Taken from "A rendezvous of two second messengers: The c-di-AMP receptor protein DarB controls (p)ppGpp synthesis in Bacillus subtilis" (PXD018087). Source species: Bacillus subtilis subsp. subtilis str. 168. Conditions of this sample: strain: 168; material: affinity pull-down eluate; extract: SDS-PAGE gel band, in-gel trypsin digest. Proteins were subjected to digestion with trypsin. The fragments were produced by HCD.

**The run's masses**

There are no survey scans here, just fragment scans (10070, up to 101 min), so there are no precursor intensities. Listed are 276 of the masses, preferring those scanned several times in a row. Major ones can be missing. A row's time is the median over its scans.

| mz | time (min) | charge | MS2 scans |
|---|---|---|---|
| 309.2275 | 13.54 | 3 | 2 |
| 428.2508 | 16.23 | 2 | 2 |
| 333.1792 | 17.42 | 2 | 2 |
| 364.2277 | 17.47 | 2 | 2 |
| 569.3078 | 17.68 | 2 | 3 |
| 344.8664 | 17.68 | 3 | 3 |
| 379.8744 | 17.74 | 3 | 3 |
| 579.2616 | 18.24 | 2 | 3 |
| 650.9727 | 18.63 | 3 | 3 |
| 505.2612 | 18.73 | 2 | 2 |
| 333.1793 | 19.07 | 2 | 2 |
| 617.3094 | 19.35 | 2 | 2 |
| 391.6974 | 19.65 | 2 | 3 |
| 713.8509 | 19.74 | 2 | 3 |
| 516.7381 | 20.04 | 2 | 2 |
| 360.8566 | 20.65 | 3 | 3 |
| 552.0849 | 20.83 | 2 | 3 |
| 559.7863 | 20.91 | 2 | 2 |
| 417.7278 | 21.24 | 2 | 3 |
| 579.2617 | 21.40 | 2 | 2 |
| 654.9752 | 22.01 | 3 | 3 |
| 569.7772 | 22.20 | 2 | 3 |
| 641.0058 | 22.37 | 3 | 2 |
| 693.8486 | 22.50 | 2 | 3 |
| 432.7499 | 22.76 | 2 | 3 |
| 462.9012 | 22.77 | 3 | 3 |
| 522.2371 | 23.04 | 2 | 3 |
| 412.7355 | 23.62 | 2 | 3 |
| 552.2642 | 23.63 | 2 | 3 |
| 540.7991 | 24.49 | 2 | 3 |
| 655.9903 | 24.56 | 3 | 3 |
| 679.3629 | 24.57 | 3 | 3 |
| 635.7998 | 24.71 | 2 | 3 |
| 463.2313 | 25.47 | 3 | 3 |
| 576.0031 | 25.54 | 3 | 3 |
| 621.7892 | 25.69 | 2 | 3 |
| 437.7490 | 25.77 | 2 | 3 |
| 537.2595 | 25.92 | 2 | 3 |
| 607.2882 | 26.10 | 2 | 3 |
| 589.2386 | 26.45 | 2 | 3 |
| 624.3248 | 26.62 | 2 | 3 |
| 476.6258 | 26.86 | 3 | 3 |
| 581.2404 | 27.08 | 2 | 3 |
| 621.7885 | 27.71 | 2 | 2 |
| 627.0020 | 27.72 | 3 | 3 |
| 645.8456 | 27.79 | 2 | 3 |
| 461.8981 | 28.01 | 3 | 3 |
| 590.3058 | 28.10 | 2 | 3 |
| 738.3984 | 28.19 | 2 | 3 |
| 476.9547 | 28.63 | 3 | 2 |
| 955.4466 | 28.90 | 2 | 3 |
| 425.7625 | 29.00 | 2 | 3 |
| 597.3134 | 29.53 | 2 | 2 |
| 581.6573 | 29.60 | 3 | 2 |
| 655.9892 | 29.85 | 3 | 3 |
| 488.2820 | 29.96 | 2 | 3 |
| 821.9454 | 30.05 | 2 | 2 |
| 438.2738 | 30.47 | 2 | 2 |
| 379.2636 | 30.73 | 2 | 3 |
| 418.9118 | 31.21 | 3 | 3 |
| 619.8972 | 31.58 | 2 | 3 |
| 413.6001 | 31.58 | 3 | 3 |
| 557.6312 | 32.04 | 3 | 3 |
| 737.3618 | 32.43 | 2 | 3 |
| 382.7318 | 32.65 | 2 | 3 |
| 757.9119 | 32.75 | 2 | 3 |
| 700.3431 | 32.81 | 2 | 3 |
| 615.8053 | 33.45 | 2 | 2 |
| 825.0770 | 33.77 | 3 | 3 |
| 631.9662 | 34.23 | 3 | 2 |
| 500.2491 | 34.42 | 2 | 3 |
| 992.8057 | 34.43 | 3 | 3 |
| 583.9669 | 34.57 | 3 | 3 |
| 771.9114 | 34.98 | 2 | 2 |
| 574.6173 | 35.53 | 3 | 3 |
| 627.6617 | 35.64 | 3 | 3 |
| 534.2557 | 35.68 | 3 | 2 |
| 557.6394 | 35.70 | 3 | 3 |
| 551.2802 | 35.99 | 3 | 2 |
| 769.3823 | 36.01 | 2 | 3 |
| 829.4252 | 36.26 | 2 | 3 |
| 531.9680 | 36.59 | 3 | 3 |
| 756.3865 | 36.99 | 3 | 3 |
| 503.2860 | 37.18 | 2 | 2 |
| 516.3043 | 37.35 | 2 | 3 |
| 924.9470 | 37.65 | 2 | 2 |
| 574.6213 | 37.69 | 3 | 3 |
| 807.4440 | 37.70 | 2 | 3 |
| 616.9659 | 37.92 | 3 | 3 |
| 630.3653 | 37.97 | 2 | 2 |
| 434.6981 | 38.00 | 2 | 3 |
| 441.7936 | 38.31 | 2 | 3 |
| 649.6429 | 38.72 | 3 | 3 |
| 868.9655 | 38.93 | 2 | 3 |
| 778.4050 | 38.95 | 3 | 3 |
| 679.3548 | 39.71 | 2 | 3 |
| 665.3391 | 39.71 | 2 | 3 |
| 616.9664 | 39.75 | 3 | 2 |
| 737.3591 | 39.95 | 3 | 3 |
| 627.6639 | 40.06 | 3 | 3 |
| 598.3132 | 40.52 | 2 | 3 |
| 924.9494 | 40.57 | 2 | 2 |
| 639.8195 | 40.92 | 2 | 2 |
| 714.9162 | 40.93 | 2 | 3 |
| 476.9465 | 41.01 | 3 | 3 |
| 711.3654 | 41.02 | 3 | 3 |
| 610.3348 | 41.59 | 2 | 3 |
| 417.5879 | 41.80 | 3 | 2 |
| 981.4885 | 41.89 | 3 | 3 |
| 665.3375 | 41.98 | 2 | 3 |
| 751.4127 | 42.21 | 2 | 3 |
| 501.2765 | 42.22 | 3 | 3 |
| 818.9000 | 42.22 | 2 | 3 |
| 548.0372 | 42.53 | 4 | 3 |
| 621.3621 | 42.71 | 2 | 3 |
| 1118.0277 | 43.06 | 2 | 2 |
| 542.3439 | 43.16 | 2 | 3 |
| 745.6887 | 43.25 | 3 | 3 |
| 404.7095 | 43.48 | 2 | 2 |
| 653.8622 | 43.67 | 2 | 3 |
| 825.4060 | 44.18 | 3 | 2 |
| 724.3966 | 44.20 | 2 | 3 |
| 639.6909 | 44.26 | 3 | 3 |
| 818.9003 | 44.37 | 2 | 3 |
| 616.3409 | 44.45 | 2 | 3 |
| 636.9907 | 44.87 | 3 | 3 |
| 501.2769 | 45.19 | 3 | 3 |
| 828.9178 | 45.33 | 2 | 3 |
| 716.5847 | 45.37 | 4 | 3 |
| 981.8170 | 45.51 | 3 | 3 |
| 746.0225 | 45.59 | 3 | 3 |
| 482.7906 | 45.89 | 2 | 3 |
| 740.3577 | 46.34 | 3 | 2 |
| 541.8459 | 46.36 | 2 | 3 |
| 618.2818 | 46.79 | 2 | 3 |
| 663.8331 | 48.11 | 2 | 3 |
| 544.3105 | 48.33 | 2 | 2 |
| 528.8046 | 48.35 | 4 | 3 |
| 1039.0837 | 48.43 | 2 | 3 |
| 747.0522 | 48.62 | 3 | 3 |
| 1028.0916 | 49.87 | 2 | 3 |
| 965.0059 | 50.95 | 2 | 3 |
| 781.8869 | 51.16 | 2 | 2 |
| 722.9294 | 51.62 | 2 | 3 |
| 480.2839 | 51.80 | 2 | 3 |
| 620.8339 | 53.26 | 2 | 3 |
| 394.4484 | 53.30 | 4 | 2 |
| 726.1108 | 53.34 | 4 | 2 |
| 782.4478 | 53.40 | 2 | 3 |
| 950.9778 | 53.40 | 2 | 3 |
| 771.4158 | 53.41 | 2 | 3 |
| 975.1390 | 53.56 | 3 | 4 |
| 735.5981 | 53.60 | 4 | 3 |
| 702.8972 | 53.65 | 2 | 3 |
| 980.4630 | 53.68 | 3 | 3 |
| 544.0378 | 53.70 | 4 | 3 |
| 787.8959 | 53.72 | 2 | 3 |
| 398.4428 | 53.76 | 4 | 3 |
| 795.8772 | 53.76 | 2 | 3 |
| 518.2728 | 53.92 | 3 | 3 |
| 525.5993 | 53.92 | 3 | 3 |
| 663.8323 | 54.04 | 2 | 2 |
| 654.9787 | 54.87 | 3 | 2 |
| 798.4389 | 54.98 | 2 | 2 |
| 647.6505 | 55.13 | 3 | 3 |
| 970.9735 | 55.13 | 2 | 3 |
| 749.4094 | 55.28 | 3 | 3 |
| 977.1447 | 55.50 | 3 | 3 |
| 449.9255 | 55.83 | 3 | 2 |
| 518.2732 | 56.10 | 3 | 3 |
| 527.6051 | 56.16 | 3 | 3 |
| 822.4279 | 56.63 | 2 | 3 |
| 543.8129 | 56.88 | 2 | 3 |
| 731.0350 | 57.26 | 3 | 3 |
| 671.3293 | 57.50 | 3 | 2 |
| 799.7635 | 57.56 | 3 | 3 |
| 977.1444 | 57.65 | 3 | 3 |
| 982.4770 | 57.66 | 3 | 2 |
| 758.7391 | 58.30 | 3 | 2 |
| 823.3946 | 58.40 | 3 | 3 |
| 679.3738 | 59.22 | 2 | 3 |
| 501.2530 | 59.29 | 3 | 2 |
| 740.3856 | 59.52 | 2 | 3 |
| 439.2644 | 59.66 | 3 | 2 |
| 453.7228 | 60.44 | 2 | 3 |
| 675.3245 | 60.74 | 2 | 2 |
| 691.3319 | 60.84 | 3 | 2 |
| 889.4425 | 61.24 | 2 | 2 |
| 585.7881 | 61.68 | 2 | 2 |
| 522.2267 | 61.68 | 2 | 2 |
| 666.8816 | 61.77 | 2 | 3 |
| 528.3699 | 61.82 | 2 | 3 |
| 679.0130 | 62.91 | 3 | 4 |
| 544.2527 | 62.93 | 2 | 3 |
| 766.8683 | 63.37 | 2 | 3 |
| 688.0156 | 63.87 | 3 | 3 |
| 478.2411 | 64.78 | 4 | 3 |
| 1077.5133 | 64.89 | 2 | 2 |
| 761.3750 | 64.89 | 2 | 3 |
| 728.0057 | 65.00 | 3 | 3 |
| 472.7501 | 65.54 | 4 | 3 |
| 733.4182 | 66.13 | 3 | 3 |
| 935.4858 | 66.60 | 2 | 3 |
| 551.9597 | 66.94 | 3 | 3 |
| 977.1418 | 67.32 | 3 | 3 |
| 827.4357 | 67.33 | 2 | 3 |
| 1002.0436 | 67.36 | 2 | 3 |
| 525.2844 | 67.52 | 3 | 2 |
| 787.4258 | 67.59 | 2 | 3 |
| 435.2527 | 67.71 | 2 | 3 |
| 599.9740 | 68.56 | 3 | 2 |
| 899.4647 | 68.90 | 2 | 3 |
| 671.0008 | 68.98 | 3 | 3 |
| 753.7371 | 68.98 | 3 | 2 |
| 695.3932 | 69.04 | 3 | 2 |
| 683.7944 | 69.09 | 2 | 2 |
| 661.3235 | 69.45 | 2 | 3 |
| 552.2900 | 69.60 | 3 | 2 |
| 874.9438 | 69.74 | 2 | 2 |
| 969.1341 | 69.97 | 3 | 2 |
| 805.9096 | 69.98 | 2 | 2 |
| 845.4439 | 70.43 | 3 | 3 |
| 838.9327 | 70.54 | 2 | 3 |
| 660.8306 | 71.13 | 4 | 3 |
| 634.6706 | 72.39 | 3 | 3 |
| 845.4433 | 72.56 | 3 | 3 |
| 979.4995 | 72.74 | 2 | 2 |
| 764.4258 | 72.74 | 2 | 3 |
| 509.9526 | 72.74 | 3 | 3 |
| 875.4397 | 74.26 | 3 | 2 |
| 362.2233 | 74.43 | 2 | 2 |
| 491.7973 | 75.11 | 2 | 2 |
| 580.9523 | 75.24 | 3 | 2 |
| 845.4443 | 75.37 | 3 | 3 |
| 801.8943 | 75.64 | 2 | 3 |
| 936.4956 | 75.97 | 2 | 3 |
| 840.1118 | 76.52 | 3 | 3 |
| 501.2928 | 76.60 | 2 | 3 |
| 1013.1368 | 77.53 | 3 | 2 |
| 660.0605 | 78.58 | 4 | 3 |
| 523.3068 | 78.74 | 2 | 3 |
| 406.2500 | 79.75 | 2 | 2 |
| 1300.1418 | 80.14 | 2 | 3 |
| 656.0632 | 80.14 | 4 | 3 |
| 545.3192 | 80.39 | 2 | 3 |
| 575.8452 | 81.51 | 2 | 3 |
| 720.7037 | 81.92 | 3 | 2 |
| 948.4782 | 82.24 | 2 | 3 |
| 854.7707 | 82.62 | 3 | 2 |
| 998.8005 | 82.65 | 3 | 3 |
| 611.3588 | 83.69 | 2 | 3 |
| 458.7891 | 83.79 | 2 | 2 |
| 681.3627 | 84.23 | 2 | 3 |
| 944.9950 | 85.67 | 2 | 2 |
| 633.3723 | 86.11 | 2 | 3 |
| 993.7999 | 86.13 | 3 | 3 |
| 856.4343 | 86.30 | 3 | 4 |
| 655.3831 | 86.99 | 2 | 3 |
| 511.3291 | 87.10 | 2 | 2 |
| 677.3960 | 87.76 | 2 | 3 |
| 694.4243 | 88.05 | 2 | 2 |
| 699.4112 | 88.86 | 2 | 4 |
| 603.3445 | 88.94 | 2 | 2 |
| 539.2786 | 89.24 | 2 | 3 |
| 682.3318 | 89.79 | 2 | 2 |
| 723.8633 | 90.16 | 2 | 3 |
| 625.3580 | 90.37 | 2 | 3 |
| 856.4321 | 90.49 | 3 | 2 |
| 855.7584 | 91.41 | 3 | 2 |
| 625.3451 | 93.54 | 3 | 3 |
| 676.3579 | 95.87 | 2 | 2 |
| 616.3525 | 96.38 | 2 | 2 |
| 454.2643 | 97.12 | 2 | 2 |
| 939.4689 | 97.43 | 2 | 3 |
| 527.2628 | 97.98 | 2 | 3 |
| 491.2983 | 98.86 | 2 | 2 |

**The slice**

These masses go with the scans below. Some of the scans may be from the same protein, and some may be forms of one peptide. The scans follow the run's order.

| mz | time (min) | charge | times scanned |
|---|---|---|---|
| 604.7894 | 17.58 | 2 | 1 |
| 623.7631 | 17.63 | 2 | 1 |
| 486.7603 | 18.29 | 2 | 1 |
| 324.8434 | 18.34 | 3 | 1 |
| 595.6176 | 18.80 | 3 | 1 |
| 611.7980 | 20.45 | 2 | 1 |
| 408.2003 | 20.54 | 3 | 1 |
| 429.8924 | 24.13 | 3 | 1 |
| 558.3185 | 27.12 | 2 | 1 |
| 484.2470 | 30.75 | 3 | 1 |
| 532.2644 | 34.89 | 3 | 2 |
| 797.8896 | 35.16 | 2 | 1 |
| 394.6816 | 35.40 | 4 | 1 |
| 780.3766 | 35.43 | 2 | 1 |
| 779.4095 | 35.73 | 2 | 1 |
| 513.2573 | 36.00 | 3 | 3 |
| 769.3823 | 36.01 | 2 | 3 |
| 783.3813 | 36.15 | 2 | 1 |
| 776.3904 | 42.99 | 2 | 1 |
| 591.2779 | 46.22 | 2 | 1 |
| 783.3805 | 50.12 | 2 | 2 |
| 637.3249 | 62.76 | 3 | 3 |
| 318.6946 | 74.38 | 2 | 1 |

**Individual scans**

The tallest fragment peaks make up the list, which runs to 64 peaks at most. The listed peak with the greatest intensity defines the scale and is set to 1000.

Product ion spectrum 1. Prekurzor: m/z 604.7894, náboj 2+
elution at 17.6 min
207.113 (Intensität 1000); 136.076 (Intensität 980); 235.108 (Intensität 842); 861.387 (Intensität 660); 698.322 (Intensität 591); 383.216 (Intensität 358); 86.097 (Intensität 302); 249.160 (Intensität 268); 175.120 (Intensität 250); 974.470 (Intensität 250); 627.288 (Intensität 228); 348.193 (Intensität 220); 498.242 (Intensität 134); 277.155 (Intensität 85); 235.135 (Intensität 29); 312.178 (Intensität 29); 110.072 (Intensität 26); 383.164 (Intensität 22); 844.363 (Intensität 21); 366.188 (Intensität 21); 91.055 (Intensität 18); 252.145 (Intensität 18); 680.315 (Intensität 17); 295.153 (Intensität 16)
Putative peptide: AYLYAEDAHR
Estimated confidence: firm, 99%
Annotated peaks: 175.120 y1; 312.178 y2; 383.216 y3; 498.242 y4; 627.288 y5; 698.322 y6; 861.387 y7; 974.470 y8; 235.108 b2; 348.193 b3; 295.153 y2-NH3; 366.188 y3-NH3; 680.315 y6-H2O; 844.363 y7-NH3; 207.113 a2; 249.160 internal YL-CO; 277.155 internal YL; 86.097 imm L/I; 110.072 imm H; 136.076 imm Y

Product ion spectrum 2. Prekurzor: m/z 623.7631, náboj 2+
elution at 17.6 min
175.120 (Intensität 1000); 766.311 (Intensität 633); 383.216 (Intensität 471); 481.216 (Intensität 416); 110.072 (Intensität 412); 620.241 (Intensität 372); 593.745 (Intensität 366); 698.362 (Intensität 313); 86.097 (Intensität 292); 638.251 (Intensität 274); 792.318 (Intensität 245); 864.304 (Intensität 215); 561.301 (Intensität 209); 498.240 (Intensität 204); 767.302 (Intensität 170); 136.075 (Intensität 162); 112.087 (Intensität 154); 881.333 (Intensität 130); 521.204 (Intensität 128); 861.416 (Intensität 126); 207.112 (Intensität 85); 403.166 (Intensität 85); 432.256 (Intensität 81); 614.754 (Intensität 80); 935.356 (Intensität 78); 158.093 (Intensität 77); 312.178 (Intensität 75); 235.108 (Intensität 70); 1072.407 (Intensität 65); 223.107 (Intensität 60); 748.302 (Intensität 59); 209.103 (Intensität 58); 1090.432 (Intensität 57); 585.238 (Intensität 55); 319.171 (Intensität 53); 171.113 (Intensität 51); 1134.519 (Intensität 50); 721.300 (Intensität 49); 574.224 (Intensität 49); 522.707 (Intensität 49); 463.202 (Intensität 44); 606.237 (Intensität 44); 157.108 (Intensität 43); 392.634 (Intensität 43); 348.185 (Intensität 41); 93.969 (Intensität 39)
Relative to scan 1, the neutral mass is about 37.95 Da heavier. Shared peaks include that scan's b2, b3, y1, y2, y3 and y4.
Putative peptide: AYLYAEDAHR with a calcium ion in place of two protons (+37.947 Da); the site is not settled
Estimated confidence: good, 90%
Annotated peaks: 175.120 y1; 312.178 y2; 383.216 y3; 498.240 y4; 235.108 b2; 348.185 b3; 864.304 b7; 935.356 b8; 1072.407 b9; 157.108 y1-H2O; 158.093 y1-NH3; 481.216 y4-NH3; 881.333 y7-H2O; 207.112 a2; 614.754 precursor-H2O²⁺; 209.103 internal AH; 86.097 imm L/I; 110.072 imm H; 112.087 imm R-NH3; 136.075 imm Y

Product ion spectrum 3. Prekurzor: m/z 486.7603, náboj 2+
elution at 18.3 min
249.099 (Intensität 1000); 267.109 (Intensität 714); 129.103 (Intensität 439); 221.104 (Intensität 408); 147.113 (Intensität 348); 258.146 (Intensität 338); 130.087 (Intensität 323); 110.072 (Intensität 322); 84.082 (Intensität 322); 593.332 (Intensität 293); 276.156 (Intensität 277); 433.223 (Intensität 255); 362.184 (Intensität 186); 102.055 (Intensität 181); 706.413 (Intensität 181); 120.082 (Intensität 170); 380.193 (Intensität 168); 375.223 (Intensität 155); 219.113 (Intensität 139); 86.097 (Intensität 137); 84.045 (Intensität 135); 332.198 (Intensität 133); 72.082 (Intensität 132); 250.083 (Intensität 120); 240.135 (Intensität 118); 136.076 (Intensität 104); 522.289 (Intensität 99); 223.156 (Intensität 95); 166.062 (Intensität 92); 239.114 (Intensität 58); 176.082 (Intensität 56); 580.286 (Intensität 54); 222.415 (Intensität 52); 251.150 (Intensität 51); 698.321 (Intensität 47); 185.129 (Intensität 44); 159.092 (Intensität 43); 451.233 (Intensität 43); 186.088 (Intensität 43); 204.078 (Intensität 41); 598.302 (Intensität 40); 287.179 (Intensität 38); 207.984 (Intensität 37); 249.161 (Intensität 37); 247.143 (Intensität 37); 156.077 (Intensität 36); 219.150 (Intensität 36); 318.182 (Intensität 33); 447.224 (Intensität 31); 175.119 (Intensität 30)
Putative peptide: EHIAFVEK
Estimated confidence: firm, 99%
Annotated peaks: 147.113 y1; 276.156 y2; 375.223 y3; 522.289 y4; 593.332 y5; 706.413 y6; 267.109 b2; 380.193 b3; 451.233 b4; 598.302 b5; 129.103 y1-H2O; 130.087 y1-NH3; 258.146 y2-H2O; 249.099 b2-H2O; 362.184 b3-H2O; 433.223 b4-H2O; 580.286 b5-H2O; 102.055 a1; 239.114 a2; 185.129 internal IA; 219.113 internal AF; 219.150 internal FV-CO; 223.156 internal HI-CO; 247.143 internal FV; 251.150 internal HI; 318.182 internal AFV; 332.198 internal IAF; 447.224 internal AFVE; 72.082 imm V; 84.045 imm E-H2O; 84.082 imm K-NH3; 86.097 imm L/I; 110.072 imm H; 120.082 imm F

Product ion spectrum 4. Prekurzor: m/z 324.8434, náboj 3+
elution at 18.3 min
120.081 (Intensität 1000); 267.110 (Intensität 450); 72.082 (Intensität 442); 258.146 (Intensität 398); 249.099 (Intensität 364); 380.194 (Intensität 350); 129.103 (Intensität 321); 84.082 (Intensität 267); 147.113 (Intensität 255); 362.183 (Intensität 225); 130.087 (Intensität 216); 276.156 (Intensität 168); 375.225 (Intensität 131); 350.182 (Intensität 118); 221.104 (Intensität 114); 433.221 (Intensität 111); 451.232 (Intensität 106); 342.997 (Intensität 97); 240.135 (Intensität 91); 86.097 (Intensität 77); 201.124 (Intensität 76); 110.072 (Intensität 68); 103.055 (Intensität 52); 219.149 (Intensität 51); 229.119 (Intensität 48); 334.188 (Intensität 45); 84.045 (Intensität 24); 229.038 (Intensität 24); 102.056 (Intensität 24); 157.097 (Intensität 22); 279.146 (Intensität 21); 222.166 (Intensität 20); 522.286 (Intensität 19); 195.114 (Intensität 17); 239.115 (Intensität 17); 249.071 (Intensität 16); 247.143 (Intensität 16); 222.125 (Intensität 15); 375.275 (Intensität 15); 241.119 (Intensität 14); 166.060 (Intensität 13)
The same neutral mass as scan 3, in a different charge state and at about the same time. The peaks in common include scan 3's b2, b3, b4, y1, y2 and y3.
Putative peptide: EHIAFVEK
Estimated confidence: firm, 99%
Annotated peaks: 147.113 y1; 276.156 y2; 375.225 y3; 267.110 b2; 380.194 b3; 451.232 b4; 129.103 y1-H2O; 130.087 y1-NH3; 258.146 y2-H2O; 249.099 b2-H2O; 362.183 b3-H2O; 433.221 b4-H2O; 102.056 a1; 239.115 a2; 201.124 internal VE-CO; 219.149 internal FV-CO; 229.119 internal VE; 247.143 internal FV; 72.082 imm V; 84.045 imm E-H2O; 84.082 imm K-NH3; 86.097 imm L/I; 110.072 imm H; 120.081 imm F

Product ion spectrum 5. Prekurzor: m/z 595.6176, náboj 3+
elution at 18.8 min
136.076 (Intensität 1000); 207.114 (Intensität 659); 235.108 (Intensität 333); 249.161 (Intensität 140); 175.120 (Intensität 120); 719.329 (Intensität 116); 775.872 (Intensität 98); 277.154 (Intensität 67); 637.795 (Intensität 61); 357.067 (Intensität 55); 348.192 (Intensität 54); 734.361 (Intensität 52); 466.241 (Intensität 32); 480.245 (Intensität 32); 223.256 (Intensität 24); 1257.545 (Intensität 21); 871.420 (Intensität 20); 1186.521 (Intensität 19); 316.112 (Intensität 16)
Relative to scan 1, the neutral mass is about 576.27 Da heavier. Shared peaks include scan 1's b2, b3 and y1.
Putative peptide: AYLYAEDAHREQYR
Estimated confidence: good, 90%
Annotated peaks: 175.120 y1; 466.241 y3; 480.245 y7²⁺; 637.795 y10²⁺; 719.329 y11²⁺; 775.872 y12²⁺; 235.108 b2; 348.192 b3; 734.361 y5-NH3; 871.420 y6-NH3; 1186.521 y9-NH3; 207.114 a2; 249.161 internal YL-CO; 277.154 internal YL; 316.112 internal AED; 136.076 imm Y

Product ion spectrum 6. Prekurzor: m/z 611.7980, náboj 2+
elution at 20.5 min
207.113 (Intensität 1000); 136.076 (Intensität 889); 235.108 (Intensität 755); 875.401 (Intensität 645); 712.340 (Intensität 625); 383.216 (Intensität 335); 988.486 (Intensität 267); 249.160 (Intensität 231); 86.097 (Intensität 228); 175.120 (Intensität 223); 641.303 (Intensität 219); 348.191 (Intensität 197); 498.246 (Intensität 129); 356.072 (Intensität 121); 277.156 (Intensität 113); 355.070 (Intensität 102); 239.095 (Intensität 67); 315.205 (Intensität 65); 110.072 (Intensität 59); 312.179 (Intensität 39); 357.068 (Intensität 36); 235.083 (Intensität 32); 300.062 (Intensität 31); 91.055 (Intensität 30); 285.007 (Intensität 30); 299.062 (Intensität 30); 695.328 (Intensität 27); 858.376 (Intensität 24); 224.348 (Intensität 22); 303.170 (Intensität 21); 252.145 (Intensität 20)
Relative to scan 1, the neutral mass is about 14.02 Da heavier. The peaks in common include scan 1's b2, b3, y1, y2, y3 and y4. Shifted by that mass: scan 1's y5 to 641.303, y6 to 712.340, y7 to 875.401, y8 to 988.486.
Putative peptide: AYLYAE[+14.0157]DAHR
Estimated confidence: good, 90%
Annotated peaks: 175.120 y1; 312.179 y2; 383.216 y3; 498.246 y4; 641.303 y5; 712.340 y6; 875.401 y7; 988.486 y8; 235.108 b2; 348.191 b3; 858.376 y7-NH3; 207.113 a2; 249.160 internal YL-CO; 277.156 internal YL; 86.097 imm L/I; 110.072 imm H; 136.076 imm Y

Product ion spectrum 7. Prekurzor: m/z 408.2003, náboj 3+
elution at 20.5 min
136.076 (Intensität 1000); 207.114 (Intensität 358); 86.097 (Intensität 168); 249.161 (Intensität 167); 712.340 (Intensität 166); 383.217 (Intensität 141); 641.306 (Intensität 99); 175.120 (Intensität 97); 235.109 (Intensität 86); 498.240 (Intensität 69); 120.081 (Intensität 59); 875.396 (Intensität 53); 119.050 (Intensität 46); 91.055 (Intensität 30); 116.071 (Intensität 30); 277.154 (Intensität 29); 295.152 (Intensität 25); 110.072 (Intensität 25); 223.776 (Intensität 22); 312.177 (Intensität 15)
Same neutral mass as scan 6, at another charge and at about the same time. The peaks in common include that scan's b2, y1, y2, y3, y4, y5, y6 and y7.
Putative peptide: AYLYAE[+14.0157]DAHR
Estimated confidence: good, 90%
Annotated peaks: 175.120 y1; 312.177 y2; 383.217 y3; 498.240 y4; 641.306 y5; 712.340 y6; 875.396 y7; 235.109 b2; 295.152 y2-NH3; 207.114 a2; 249.161 internal YL-CO; 277.154 internal YL; 86.097 imm L/I; 110.072 imm H; 136.076 imm Y

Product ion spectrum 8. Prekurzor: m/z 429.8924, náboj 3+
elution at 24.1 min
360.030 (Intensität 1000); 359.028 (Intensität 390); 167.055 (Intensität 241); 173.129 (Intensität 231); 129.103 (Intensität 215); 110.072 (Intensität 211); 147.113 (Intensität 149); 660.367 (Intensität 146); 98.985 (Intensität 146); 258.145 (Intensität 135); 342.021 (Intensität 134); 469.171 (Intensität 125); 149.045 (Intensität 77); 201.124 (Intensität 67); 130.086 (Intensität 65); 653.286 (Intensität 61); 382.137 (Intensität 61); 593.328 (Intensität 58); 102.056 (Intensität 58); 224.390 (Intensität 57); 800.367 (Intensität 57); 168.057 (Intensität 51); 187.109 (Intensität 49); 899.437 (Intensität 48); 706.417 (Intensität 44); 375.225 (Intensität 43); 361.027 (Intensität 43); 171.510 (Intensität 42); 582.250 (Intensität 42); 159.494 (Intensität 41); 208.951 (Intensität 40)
Relative to scan 4, this peptide measures about 315.15 Da heavier. Recurring here: scan 4's y1 and y3. Moved by the same mass: that scan's b2 to 582.250 (b5 here).
Putative peptide: LSDEHIAFVEK
Estimated confidence: firm, 99%
Annotated peaks: 147.113 y1; 375.225 y3; 593.328 y5; 706.417 y6; 201.124 b2; 582.250 b5; 129.103 y1-H2O; 130.086 y1-NH3; 258.145 y2-H2O; 173.129 a2; 382.137 internal DEH; 469.171 internal SDEH; 102.056 imm E; 110.072 imm H

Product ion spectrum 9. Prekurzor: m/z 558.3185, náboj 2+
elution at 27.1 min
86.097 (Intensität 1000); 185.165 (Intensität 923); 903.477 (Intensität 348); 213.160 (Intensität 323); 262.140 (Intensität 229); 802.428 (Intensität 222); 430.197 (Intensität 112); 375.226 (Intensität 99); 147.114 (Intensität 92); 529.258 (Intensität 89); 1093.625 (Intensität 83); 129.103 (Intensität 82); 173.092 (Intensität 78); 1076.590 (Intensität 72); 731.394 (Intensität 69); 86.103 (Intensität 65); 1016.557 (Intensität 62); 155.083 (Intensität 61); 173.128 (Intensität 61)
Putative peptide: VLTAEQVIDK
Estimated confidence: firm, 99%
Annotated peaks: 147.114 y1; 262.140 y2; 375.226 y3; 731.394 y6; 802.428 y7; 903.477 y8; 1016.557 y9; 213.160 b2; 129.103 y1-H2O; 185.165 a2; 155.083 internal TA-H2O; 173.092 internal TA; 430.197 internal TAEQ; 86.097 imm L/I

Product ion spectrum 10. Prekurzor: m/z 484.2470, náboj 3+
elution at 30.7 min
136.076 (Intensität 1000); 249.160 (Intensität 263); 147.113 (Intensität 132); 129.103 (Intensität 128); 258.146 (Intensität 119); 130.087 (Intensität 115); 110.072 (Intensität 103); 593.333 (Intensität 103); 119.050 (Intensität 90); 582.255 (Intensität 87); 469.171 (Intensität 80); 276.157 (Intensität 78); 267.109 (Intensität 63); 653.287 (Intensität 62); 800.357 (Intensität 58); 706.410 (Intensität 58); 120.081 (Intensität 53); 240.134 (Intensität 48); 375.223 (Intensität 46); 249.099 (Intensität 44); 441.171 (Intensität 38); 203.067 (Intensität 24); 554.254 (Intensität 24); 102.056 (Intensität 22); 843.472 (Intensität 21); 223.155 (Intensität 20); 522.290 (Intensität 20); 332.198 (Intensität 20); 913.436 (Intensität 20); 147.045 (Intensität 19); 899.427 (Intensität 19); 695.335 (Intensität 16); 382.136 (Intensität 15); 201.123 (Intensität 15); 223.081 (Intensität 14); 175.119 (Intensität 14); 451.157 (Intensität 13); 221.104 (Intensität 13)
Compared with scan 8, the neutral mass is about 163.06 Da heavier. Shared peaks include that scan's y1, y3, y5 and y6.
Putative peptide: YLSDEHIAFVEK
Estimated confidence: firm, 99%
Annotated peaks: 147.113 y1; 276.157 y2; 375.223 y3; 522.290 y4; 593.333 y5; 706.410 y6; 843.472 y7; 129.103 y1-H2O; 130.087 y1-NH3; 258.146 y2-H2O; 249.160 a2; 201.123 internal LS; 203.067 internal SD; 249.099 internal EH-H2O; 267.109 internal EH; 332.198 internal IAF; 382.136 internal DEH; 469.171 internal SDEH; 102.056 imm E; 110.072 imm H; 120.081 imm F; 136.076 imm Y

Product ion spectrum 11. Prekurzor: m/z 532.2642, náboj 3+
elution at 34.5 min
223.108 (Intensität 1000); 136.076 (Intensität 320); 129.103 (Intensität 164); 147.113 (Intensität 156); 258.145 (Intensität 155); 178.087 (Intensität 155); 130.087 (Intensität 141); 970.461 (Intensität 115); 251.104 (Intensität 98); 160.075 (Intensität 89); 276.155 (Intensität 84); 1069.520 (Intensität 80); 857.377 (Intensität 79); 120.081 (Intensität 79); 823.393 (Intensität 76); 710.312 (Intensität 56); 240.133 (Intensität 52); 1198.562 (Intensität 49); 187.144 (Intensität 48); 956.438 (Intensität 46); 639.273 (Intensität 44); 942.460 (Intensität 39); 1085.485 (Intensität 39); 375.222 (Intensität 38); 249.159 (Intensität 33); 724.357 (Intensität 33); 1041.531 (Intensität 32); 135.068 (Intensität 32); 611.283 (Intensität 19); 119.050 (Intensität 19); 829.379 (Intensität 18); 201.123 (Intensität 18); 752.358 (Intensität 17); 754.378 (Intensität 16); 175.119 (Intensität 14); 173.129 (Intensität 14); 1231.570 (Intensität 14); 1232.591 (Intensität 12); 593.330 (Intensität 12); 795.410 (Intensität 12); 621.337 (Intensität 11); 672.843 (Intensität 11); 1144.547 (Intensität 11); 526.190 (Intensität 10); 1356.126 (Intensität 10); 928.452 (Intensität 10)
Relative to scan 10, this peptide measures about 144.05 Da heavier. Recurring here: scan 10's y1, y2, y3 and y5.
Putative peptide: SYLSDEH[+57.0215]IAFVEK
Estimated confidence: tentative, 60%
Other contenders: SYLSD[+57.0215]EHIAFVEK, speculative, 5%; SYLSDE[+57.0215]HIAFVEK, speculative, 5%
Annotated peaks for the first candidate: 147.113 y1; 276.155 y2; 375.222 y3; 593.330 y5; 1144.547 y9; 672.843 y11²⁺; 754.378 y12²⁺; 251.104 b2; 129.103 y1-H2O; 130.087 y1-NH3; 258.145 y2-H2O; 223.108 a2; 173.129 internal LS-CO; 201.123 internal LS; 526.190 internal SDEH[+57.0215]; 120.081 imm F; 136.076 imm Y

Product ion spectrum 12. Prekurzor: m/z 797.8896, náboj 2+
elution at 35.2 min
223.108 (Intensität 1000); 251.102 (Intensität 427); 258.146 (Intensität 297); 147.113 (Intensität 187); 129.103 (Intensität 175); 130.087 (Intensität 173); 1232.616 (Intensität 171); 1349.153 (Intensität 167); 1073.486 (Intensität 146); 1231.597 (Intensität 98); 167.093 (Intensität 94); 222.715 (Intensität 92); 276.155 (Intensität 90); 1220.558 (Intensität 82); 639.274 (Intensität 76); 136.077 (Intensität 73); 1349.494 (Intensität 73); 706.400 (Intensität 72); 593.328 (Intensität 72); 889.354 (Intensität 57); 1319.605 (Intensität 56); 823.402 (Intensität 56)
Relative to scan 10, this peptide measures about 144.05 Da heavier. The peaks in common include that scan's y1, y2, y5 and y6.
Putative peptide: SYLSDEH[+57.0215]IAFVEK
Estimated confidence: tentative, 60%
Other contenders: SYLSD[+57.0215]EHIAFVEK, speculative, 5%; SYLSDE[+57.0215]HIAFVEK, speculative, 5%
Annotated peaks for the first candidate: 147.113 y1; 276.155 y2; 593.328 y5; 706.400 y6; 1231.597 y10; 251.102 b2; 889.354 b7; 1073.486 b9; 1220.558 b10; 1319.605 b11; 129.103 y1-H2O; 130.087 y1-NH3; 258.146 y2-H2O; 223.108 a2; 136.077 imm Y

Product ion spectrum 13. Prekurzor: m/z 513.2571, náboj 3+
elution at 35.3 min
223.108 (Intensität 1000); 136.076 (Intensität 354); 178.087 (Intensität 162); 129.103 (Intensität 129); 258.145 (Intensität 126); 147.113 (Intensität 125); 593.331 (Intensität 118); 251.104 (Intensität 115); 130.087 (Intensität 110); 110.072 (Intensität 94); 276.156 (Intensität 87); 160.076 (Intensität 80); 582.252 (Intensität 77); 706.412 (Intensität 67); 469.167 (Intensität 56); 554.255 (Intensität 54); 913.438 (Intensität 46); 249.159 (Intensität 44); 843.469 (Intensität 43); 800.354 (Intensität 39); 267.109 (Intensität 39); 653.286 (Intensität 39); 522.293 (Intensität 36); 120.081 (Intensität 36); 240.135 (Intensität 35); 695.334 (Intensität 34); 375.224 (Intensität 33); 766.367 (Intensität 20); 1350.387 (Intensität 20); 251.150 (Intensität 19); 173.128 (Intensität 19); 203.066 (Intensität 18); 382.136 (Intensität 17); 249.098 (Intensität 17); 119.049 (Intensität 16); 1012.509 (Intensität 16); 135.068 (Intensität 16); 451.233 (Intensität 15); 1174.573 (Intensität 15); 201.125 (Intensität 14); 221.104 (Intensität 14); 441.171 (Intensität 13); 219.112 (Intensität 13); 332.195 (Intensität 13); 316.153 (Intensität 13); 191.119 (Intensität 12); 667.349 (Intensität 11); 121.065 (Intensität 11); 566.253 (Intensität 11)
Relative to scan 10, the neutral mass is about 87.03 Da heavier. Shared peaks include that scan's y1, y2, y3, y4, y5, y6 and y7.
Putative peptide: SYLSDEHIAFVEK
Estimated confidence: firm, 99%
Annotated peaks: 147.113 y1; 276.156 y2; 375.224 y3; 522.293 y4; 593.331 y5; 706.412 y6; 843.469 y7; 1174.573 y10; 251.104 b2; 566.253 b5; 129.103 y1-H2O; 130.087 y1-NH3; 258.145 y2-H2O; 223.108 a2; 173.128 internal LS-CO; 191.119 internal AF-CO; 201.125 internal LS; 203.066 internal SD; 219.112 internal AF; 249.098 internal EH-H2O; 251.150 internal HI; 267.109 internal EH; 316.153 internal LSD; 332.195 internal IAF; 382.136 internal DEH; 451.233 internal EHIA; 469.167 internal SDEH; 110.072 imm H; 120.081 imm F; 136.076 imm Y

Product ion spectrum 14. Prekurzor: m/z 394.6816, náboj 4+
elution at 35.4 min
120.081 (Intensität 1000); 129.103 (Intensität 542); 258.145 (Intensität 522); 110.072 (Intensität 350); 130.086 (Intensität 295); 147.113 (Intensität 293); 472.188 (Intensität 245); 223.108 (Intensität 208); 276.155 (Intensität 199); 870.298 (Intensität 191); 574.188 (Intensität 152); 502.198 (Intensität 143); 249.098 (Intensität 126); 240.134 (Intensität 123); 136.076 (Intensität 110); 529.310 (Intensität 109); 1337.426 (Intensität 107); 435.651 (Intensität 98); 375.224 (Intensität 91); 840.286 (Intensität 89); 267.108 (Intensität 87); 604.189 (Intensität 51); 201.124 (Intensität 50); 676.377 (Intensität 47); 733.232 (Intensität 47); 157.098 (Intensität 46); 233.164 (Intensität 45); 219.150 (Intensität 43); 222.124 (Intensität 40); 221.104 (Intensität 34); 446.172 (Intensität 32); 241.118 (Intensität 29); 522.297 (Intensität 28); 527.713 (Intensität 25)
Compared with scan 13, the neutral mass is about 37.95 Da heavier. Recurring here: scan 13's y1, y2, y3 and y4. Moved by the same mass: that scan's b5 to 604.189.
Putative peptide: SYLSDEHIAFVEK + a calcium ion in place of two protons (+37.947 Da) (site open)
Estimated confidence: good, 90%
Annotated peaks: 147.113 y1; 276.155 y2; 375.224 y3; 522.297 y4; 604.189 b5; 733.232 b6; 870.298 b7; 435.651 b7²⁺; 527.713 b9²⁺; 129.103 y1-H2O; 130.086 y1-NH3; 258.145 y2-H2O; 223.108 a2; 201.124 internal LS; 249.098 internal EH-H2O; 267.108 internal EH; 110.072 imm H; 120.081 imm F; 136.076 imm Y

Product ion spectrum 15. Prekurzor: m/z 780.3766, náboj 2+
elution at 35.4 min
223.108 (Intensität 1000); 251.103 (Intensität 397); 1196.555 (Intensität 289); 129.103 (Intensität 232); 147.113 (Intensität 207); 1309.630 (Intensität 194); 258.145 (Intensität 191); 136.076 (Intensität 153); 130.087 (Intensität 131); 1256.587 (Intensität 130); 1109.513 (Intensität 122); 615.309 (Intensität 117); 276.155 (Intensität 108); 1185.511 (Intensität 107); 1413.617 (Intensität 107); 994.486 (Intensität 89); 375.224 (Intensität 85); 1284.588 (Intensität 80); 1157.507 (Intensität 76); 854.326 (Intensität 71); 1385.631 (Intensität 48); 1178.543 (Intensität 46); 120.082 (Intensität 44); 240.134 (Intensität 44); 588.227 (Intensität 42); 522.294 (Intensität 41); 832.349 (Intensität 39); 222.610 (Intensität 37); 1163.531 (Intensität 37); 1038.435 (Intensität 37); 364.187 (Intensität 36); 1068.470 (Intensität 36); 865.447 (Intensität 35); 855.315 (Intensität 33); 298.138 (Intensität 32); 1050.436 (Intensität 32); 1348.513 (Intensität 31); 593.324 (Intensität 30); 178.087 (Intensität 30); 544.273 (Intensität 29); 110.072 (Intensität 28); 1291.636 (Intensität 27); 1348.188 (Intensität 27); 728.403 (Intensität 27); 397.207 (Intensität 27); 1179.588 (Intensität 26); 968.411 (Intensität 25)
Putative peptide: not identified

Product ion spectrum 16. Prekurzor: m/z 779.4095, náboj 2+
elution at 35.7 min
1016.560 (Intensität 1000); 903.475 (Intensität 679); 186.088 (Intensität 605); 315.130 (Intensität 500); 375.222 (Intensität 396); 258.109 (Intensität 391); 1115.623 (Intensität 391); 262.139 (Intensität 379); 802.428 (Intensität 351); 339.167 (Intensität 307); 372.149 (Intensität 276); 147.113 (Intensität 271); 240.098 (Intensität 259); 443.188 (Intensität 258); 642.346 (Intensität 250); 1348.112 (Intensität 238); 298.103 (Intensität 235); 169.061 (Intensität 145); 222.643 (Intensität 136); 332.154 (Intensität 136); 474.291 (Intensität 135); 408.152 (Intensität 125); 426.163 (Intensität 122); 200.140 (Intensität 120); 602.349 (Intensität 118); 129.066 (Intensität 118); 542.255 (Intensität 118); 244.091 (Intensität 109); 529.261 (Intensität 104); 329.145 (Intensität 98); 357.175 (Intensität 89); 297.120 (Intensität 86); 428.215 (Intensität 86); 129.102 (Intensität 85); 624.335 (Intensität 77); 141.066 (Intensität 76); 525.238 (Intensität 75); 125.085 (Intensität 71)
Against scan 9, the neutral mass is about 442.18 Da heavier. The peaks in common include scan 9's y1, y2, y3, y7, y8 and y9.
Putative peptide: ANEQVLTAEQVIDK
Estimated confidence: firm, 99%
Annotated peaks: 147.113 y1; 262.139 y2; 375.222 y3; 474.291 y4; 602.349 y5; 802.428 y7; 903.475 y8; 1016.560 y9; 1115.623 y10; 186.088 b2; 315.130 b3; 443.188 b4; 542.255 b5; 129.102 y1-H2O; 169.061 b2-NH3; 297.120 b3-H2O; 298.103 b3-NH3; 426.163 b4-NH3; 240.098 internal EQ-H2O; 244.091 internal NE; 258.109 internal EQ; 329.145 internal AEQ; 339.167 internal EQV-H2O; 357.175 internal EQV; 372.149 internal NEQ; 428.215 internal AEQV

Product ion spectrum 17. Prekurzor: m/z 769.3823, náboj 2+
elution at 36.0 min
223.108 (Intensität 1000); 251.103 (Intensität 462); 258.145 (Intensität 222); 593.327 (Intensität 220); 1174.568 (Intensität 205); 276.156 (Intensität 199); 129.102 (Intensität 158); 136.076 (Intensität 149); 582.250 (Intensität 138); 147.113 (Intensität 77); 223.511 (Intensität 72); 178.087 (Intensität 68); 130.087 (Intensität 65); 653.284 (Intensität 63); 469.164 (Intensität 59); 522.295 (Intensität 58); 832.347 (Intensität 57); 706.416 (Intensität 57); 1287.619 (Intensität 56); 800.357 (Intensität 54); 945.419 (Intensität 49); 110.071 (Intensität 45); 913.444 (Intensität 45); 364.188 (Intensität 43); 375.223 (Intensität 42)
The same neutral mass as scan 13, at another charge. Shared peaks include that scan's b2, y1, y2, y3, y4, y5, y6 and y10.
Putative peptide: SYLSDEHIAFVEK
Estimated confidence: firm, 99%
Annotated peaks: 147.113 y1; 276.156 y2; 375.223 y3; 522.295 y4; 593.327 y5; 706.416 y6; 1174.568 y10; 251.103 b2; 364.188 b3; 832.347 b7; 945.419 b8; 129.102 y1-H2O; 130.087 y1-NH3; 258.145 y2-H2O; 223.108 a2; 110.071 imm H; 136.076 imm Y

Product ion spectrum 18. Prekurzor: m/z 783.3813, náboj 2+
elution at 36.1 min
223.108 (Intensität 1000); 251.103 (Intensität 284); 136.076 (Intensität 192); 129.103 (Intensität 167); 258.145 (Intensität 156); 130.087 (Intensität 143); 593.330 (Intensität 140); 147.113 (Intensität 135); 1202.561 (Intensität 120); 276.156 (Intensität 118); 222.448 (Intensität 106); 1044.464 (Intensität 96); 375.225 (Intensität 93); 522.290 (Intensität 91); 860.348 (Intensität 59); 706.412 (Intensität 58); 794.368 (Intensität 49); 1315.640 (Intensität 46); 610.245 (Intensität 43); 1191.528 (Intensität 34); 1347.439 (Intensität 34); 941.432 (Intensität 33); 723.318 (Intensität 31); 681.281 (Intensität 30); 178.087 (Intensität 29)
Compared with scan 17, the neutral mass is about 28.00 Da heavier. Recurring here: scan 17's b2, y1, y2, y3, y4, y5 and y6. Moved by the same mass: that scan's b7 to 860.348, y10 to 1202.561.
Putative peptide: SYLS[+27.9949]DEHIAFVEK
Estimated confidence: good, 85%
Annotated peaks: 147.113 y1; 276.156 y2; 375.225 y3; 522.290 y4; 593.330 y5; 706.412 y6; 1202.561 y10; 1315.640 y11; 251.103 b2; 860.348 b7; 1044.464 b9; 1191.528 b10; 129.103 y1-H2O; 130.087 y1-NH3; 258.145 y2-H2O; 223.108 a2; 136.076 imm Y

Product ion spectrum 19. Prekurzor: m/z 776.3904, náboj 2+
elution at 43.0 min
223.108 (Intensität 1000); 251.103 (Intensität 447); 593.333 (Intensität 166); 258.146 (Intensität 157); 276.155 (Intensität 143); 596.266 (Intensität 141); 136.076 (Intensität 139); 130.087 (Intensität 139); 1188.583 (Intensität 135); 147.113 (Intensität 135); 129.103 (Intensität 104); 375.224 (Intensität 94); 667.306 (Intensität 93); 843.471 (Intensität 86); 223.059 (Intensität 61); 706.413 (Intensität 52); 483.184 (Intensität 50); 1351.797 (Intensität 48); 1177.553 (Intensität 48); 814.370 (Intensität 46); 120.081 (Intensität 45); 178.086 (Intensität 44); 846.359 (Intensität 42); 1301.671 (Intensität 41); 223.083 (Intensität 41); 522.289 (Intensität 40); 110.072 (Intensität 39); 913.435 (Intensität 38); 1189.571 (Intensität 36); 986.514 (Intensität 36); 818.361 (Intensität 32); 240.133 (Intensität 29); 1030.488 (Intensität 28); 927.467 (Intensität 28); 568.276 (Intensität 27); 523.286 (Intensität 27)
Relative to scan 17, this peptide measures about 14.02 Da heavier. Shared peaks include that scan's b2, y1, y2, y3, y4, y5 and y6. Shifted by that mass: that scan's b7 to 846.359, y10 to 1188.583.
Putative peptide: SYLSDE[+14.0157]HIAFVEK
Estimated confidence: good, 85%
Other contenders: SYLSD[+14.0157]EHIAFVEK, speculative, 5%
Annotated peaks for the first candidate: 147.113 y1; 276.155 y2; 375.224 y3; 522.289 y4; 593.333 y5; 706.413 y6; 843.471 y7; 986.514 y8; 1188.583 y10; 1301.671 y11; 251.103 b2; 846.359 b7; 1030.488 b9; 1177.553 b10; 129.103 y1-H2O; 130.087 y1-NH3; 258.146 y2-H2O; 223.108 a2; 483.184 internal SDE[+14.0157]H; 110.072 imm H; 120.081 imm F; 136.076 imm Y

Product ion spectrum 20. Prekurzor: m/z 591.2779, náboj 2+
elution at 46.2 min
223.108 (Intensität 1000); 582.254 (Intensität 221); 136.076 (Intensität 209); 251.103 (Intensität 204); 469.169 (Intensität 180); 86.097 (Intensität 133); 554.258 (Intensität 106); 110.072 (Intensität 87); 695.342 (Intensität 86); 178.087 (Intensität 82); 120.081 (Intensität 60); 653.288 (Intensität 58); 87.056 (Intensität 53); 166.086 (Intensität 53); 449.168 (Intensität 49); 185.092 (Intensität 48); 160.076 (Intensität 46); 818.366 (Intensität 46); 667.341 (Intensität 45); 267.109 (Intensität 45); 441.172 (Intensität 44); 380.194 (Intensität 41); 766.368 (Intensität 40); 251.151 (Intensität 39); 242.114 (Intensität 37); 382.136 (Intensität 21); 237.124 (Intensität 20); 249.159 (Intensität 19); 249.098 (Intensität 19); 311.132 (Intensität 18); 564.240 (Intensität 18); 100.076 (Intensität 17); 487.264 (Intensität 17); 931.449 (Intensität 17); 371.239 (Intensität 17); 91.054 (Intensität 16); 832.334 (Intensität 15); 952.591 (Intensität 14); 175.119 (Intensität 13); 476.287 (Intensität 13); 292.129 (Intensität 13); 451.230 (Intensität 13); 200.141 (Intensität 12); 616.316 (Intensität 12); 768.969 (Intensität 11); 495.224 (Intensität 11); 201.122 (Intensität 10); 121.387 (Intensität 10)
Relative to scan 13, the neutral mass is about 356.21 Da lighter. Recurring here: scan 13's b2. Moved by the same mass: scan 13's y4 to 166.086 (y1 here), y5 to 237.124 (y2 here), y7 to 487.264 (y4 here), y10 to 818.366 (y7 here).
Putative peptide: SYLSDEHIAF
Estimated confidence: good, 85%
Annotated peaks: 166.086 y1; 237.124 y2; 487.264 y4; 616.316 y5; 818.366 y7; 931.449 y8; 251.103 b2; 832.334 b7; 223.108 a2; 201.122 internal LS; 249.098 internal EH-H2O; 251.151 internal HI; 267.109 internal EH; 380.194 internal EHI; 382.136 internal DEH; 451.230 internal EHIA; 469.169 internal SDEH; 86.097 imm L/I; 110.072 imm H; 120.081 imm F; 136.076 imm Y

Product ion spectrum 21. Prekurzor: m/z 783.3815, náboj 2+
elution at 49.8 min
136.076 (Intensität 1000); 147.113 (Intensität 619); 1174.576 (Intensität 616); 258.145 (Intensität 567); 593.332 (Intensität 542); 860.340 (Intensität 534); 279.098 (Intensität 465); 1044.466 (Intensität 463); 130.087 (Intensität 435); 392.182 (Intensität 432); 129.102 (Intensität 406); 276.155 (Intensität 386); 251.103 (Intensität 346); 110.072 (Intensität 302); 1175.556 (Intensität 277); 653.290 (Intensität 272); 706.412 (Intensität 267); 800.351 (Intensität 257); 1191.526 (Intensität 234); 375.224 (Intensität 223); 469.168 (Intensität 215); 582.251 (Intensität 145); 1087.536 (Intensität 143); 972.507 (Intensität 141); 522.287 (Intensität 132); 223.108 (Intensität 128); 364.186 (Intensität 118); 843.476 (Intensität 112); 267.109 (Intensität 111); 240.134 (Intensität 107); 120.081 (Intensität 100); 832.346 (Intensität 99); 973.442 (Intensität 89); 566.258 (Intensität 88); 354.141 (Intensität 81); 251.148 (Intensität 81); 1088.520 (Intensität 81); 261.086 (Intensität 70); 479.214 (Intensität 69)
Same precursor as scan 18, but 14 min later. A modification may sit on another residue here, which would move the fragments between the two sites. Shared peaks include that scan's b9, b10, y1, y2, y3, y4, y5 and y6.
Putative peptide: [+27.9949]-SYLSDEHIAFVEK
Estimated confidence: good, 85%
Other contenders: S[+27.9949]YLSDEHIAFVEK, speculative, 5%
Annotated peaks for the first candidate: 147.113 y1; 276.155 y2; 375.224 y3; 522.287 y4; 593.332 y5; 706.412 y6; 843.476 y7; 972.507 y8; 1087.536 y9; 1174.576 y10; 279.098 b2; 392.182 b3; 479.214 b4; 860.340 b7; 973.442 b8; 1044.466 b9; 1191.526 b10; 129.102 y1-H2O; 130.087 y1-NH3; 258.145 y2-H2O; 261.086 b2-H2O; 251.103 a2; 364.186 a3; 832.346 a7; 251.148 internal HI; 267.109 internal EH; 469.168 internal SDEH; 110.072 imm H; 120.081 imm F; 136.076 imm Y

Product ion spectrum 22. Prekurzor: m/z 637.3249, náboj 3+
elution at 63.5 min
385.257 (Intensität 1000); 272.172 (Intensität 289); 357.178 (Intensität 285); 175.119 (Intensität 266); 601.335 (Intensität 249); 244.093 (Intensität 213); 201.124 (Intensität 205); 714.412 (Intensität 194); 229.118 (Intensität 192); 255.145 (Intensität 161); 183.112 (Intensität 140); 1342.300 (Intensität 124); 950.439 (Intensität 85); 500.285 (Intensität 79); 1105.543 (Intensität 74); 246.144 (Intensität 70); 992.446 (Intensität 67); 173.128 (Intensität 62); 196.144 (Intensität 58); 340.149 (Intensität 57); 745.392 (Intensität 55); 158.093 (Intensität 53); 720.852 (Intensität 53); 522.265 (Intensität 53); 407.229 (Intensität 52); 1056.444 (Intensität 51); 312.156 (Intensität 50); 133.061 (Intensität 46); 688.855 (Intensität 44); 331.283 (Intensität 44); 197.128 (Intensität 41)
Putative peptide: not identified

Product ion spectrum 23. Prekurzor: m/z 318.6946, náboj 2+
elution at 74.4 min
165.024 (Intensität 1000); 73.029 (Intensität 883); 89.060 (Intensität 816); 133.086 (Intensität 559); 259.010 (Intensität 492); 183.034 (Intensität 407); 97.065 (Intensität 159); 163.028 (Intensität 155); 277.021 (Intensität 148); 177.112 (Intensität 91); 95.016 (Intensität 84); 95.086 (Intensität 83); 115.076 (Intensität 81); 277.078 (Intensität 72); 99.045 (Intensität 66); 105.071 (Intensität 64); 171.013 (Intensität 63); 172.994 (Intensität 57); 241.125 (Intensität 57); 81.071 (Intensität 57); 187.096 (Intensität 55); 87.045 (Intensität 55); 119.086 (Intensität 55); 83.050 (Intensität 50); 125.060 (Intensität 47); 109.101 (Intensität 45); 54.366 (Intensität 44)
Putative peptide: unassigned

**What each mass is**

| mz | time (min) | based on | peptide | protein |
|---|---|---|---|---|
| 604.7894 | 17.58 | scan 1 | AYLYAEDAHR | relA |
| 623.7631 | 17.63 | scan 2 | AYLYAEDAHR, carrying a calcium ion in place of two protons (+37.947 Da) at an undetermined site | relA |
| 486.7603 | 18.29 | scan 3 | EHIAFVEK | relA |
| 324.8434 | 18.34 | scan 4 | EHIAFVEK | relA |
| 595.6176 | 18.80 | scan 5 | AYLYAEDAHREQYR | relA |
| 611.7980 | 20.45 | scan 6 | AYLYAE[+14.0157]DAHR | relA |
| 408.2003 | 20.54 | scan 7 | AYLYAE[+14.0157]DAHR | relA |
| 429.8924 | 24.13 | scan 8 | LSDEHIAFVEK | relA |
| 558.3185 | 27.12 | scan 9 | VLTAEQVIDK | relA |
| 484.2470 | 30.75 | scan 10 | YLSDEHIAFVEK | relA |
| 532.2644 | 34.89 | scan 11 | SYLSDEH[+57.0215]IAFVEK (uncertain) | relA, if the peptide is right |
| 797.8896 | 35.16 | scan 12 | SYLSDEH[+57.0215]IAFVEK (uncertain) | relA, if the peptide is right |
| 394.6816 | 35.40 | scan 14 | SYLSDEHIAFVEK + a calcium ion in place of two protons (+37.947 Da) (site open) | relA |
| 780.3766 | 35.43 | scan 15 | no label | - |
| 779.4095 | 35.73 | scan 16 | ANEQVLTAEQVIDK | relA |
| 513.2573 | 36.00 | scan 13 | SYLSDEHIAFVEK | relA |
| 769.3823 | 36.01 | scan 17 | SYLSDEHIAFVEK | relA |
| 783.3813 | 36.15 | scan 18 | SYLS[+27.9949]DEHIAFVEK | relA |
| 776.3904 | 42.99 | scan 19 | SYLSDE[+14.0157]HIAFVEK (site uncertain) | relA |
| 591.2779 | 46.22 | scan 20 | SYLSDEHIAF | relA |
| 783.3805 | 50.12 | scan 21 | [+27.9949]-SYLSDEHIAFVEK (site uncertain) | relA |
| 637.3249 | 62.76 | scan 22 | no label | - |
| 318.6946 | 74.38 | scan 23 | no label | - |

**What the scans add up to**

- Scans 1, 2, 3, 4, 5, 6, 7, 8, 9, 10, 13, 14, 16, 17, 18, 19, 20 and 21: 9 peptides of GTP pyrophosphokinase (relA, O54408). These scans cover residues 2-15 and 18-44 of its 734 residues. Scans 11 and 12 may belong here too.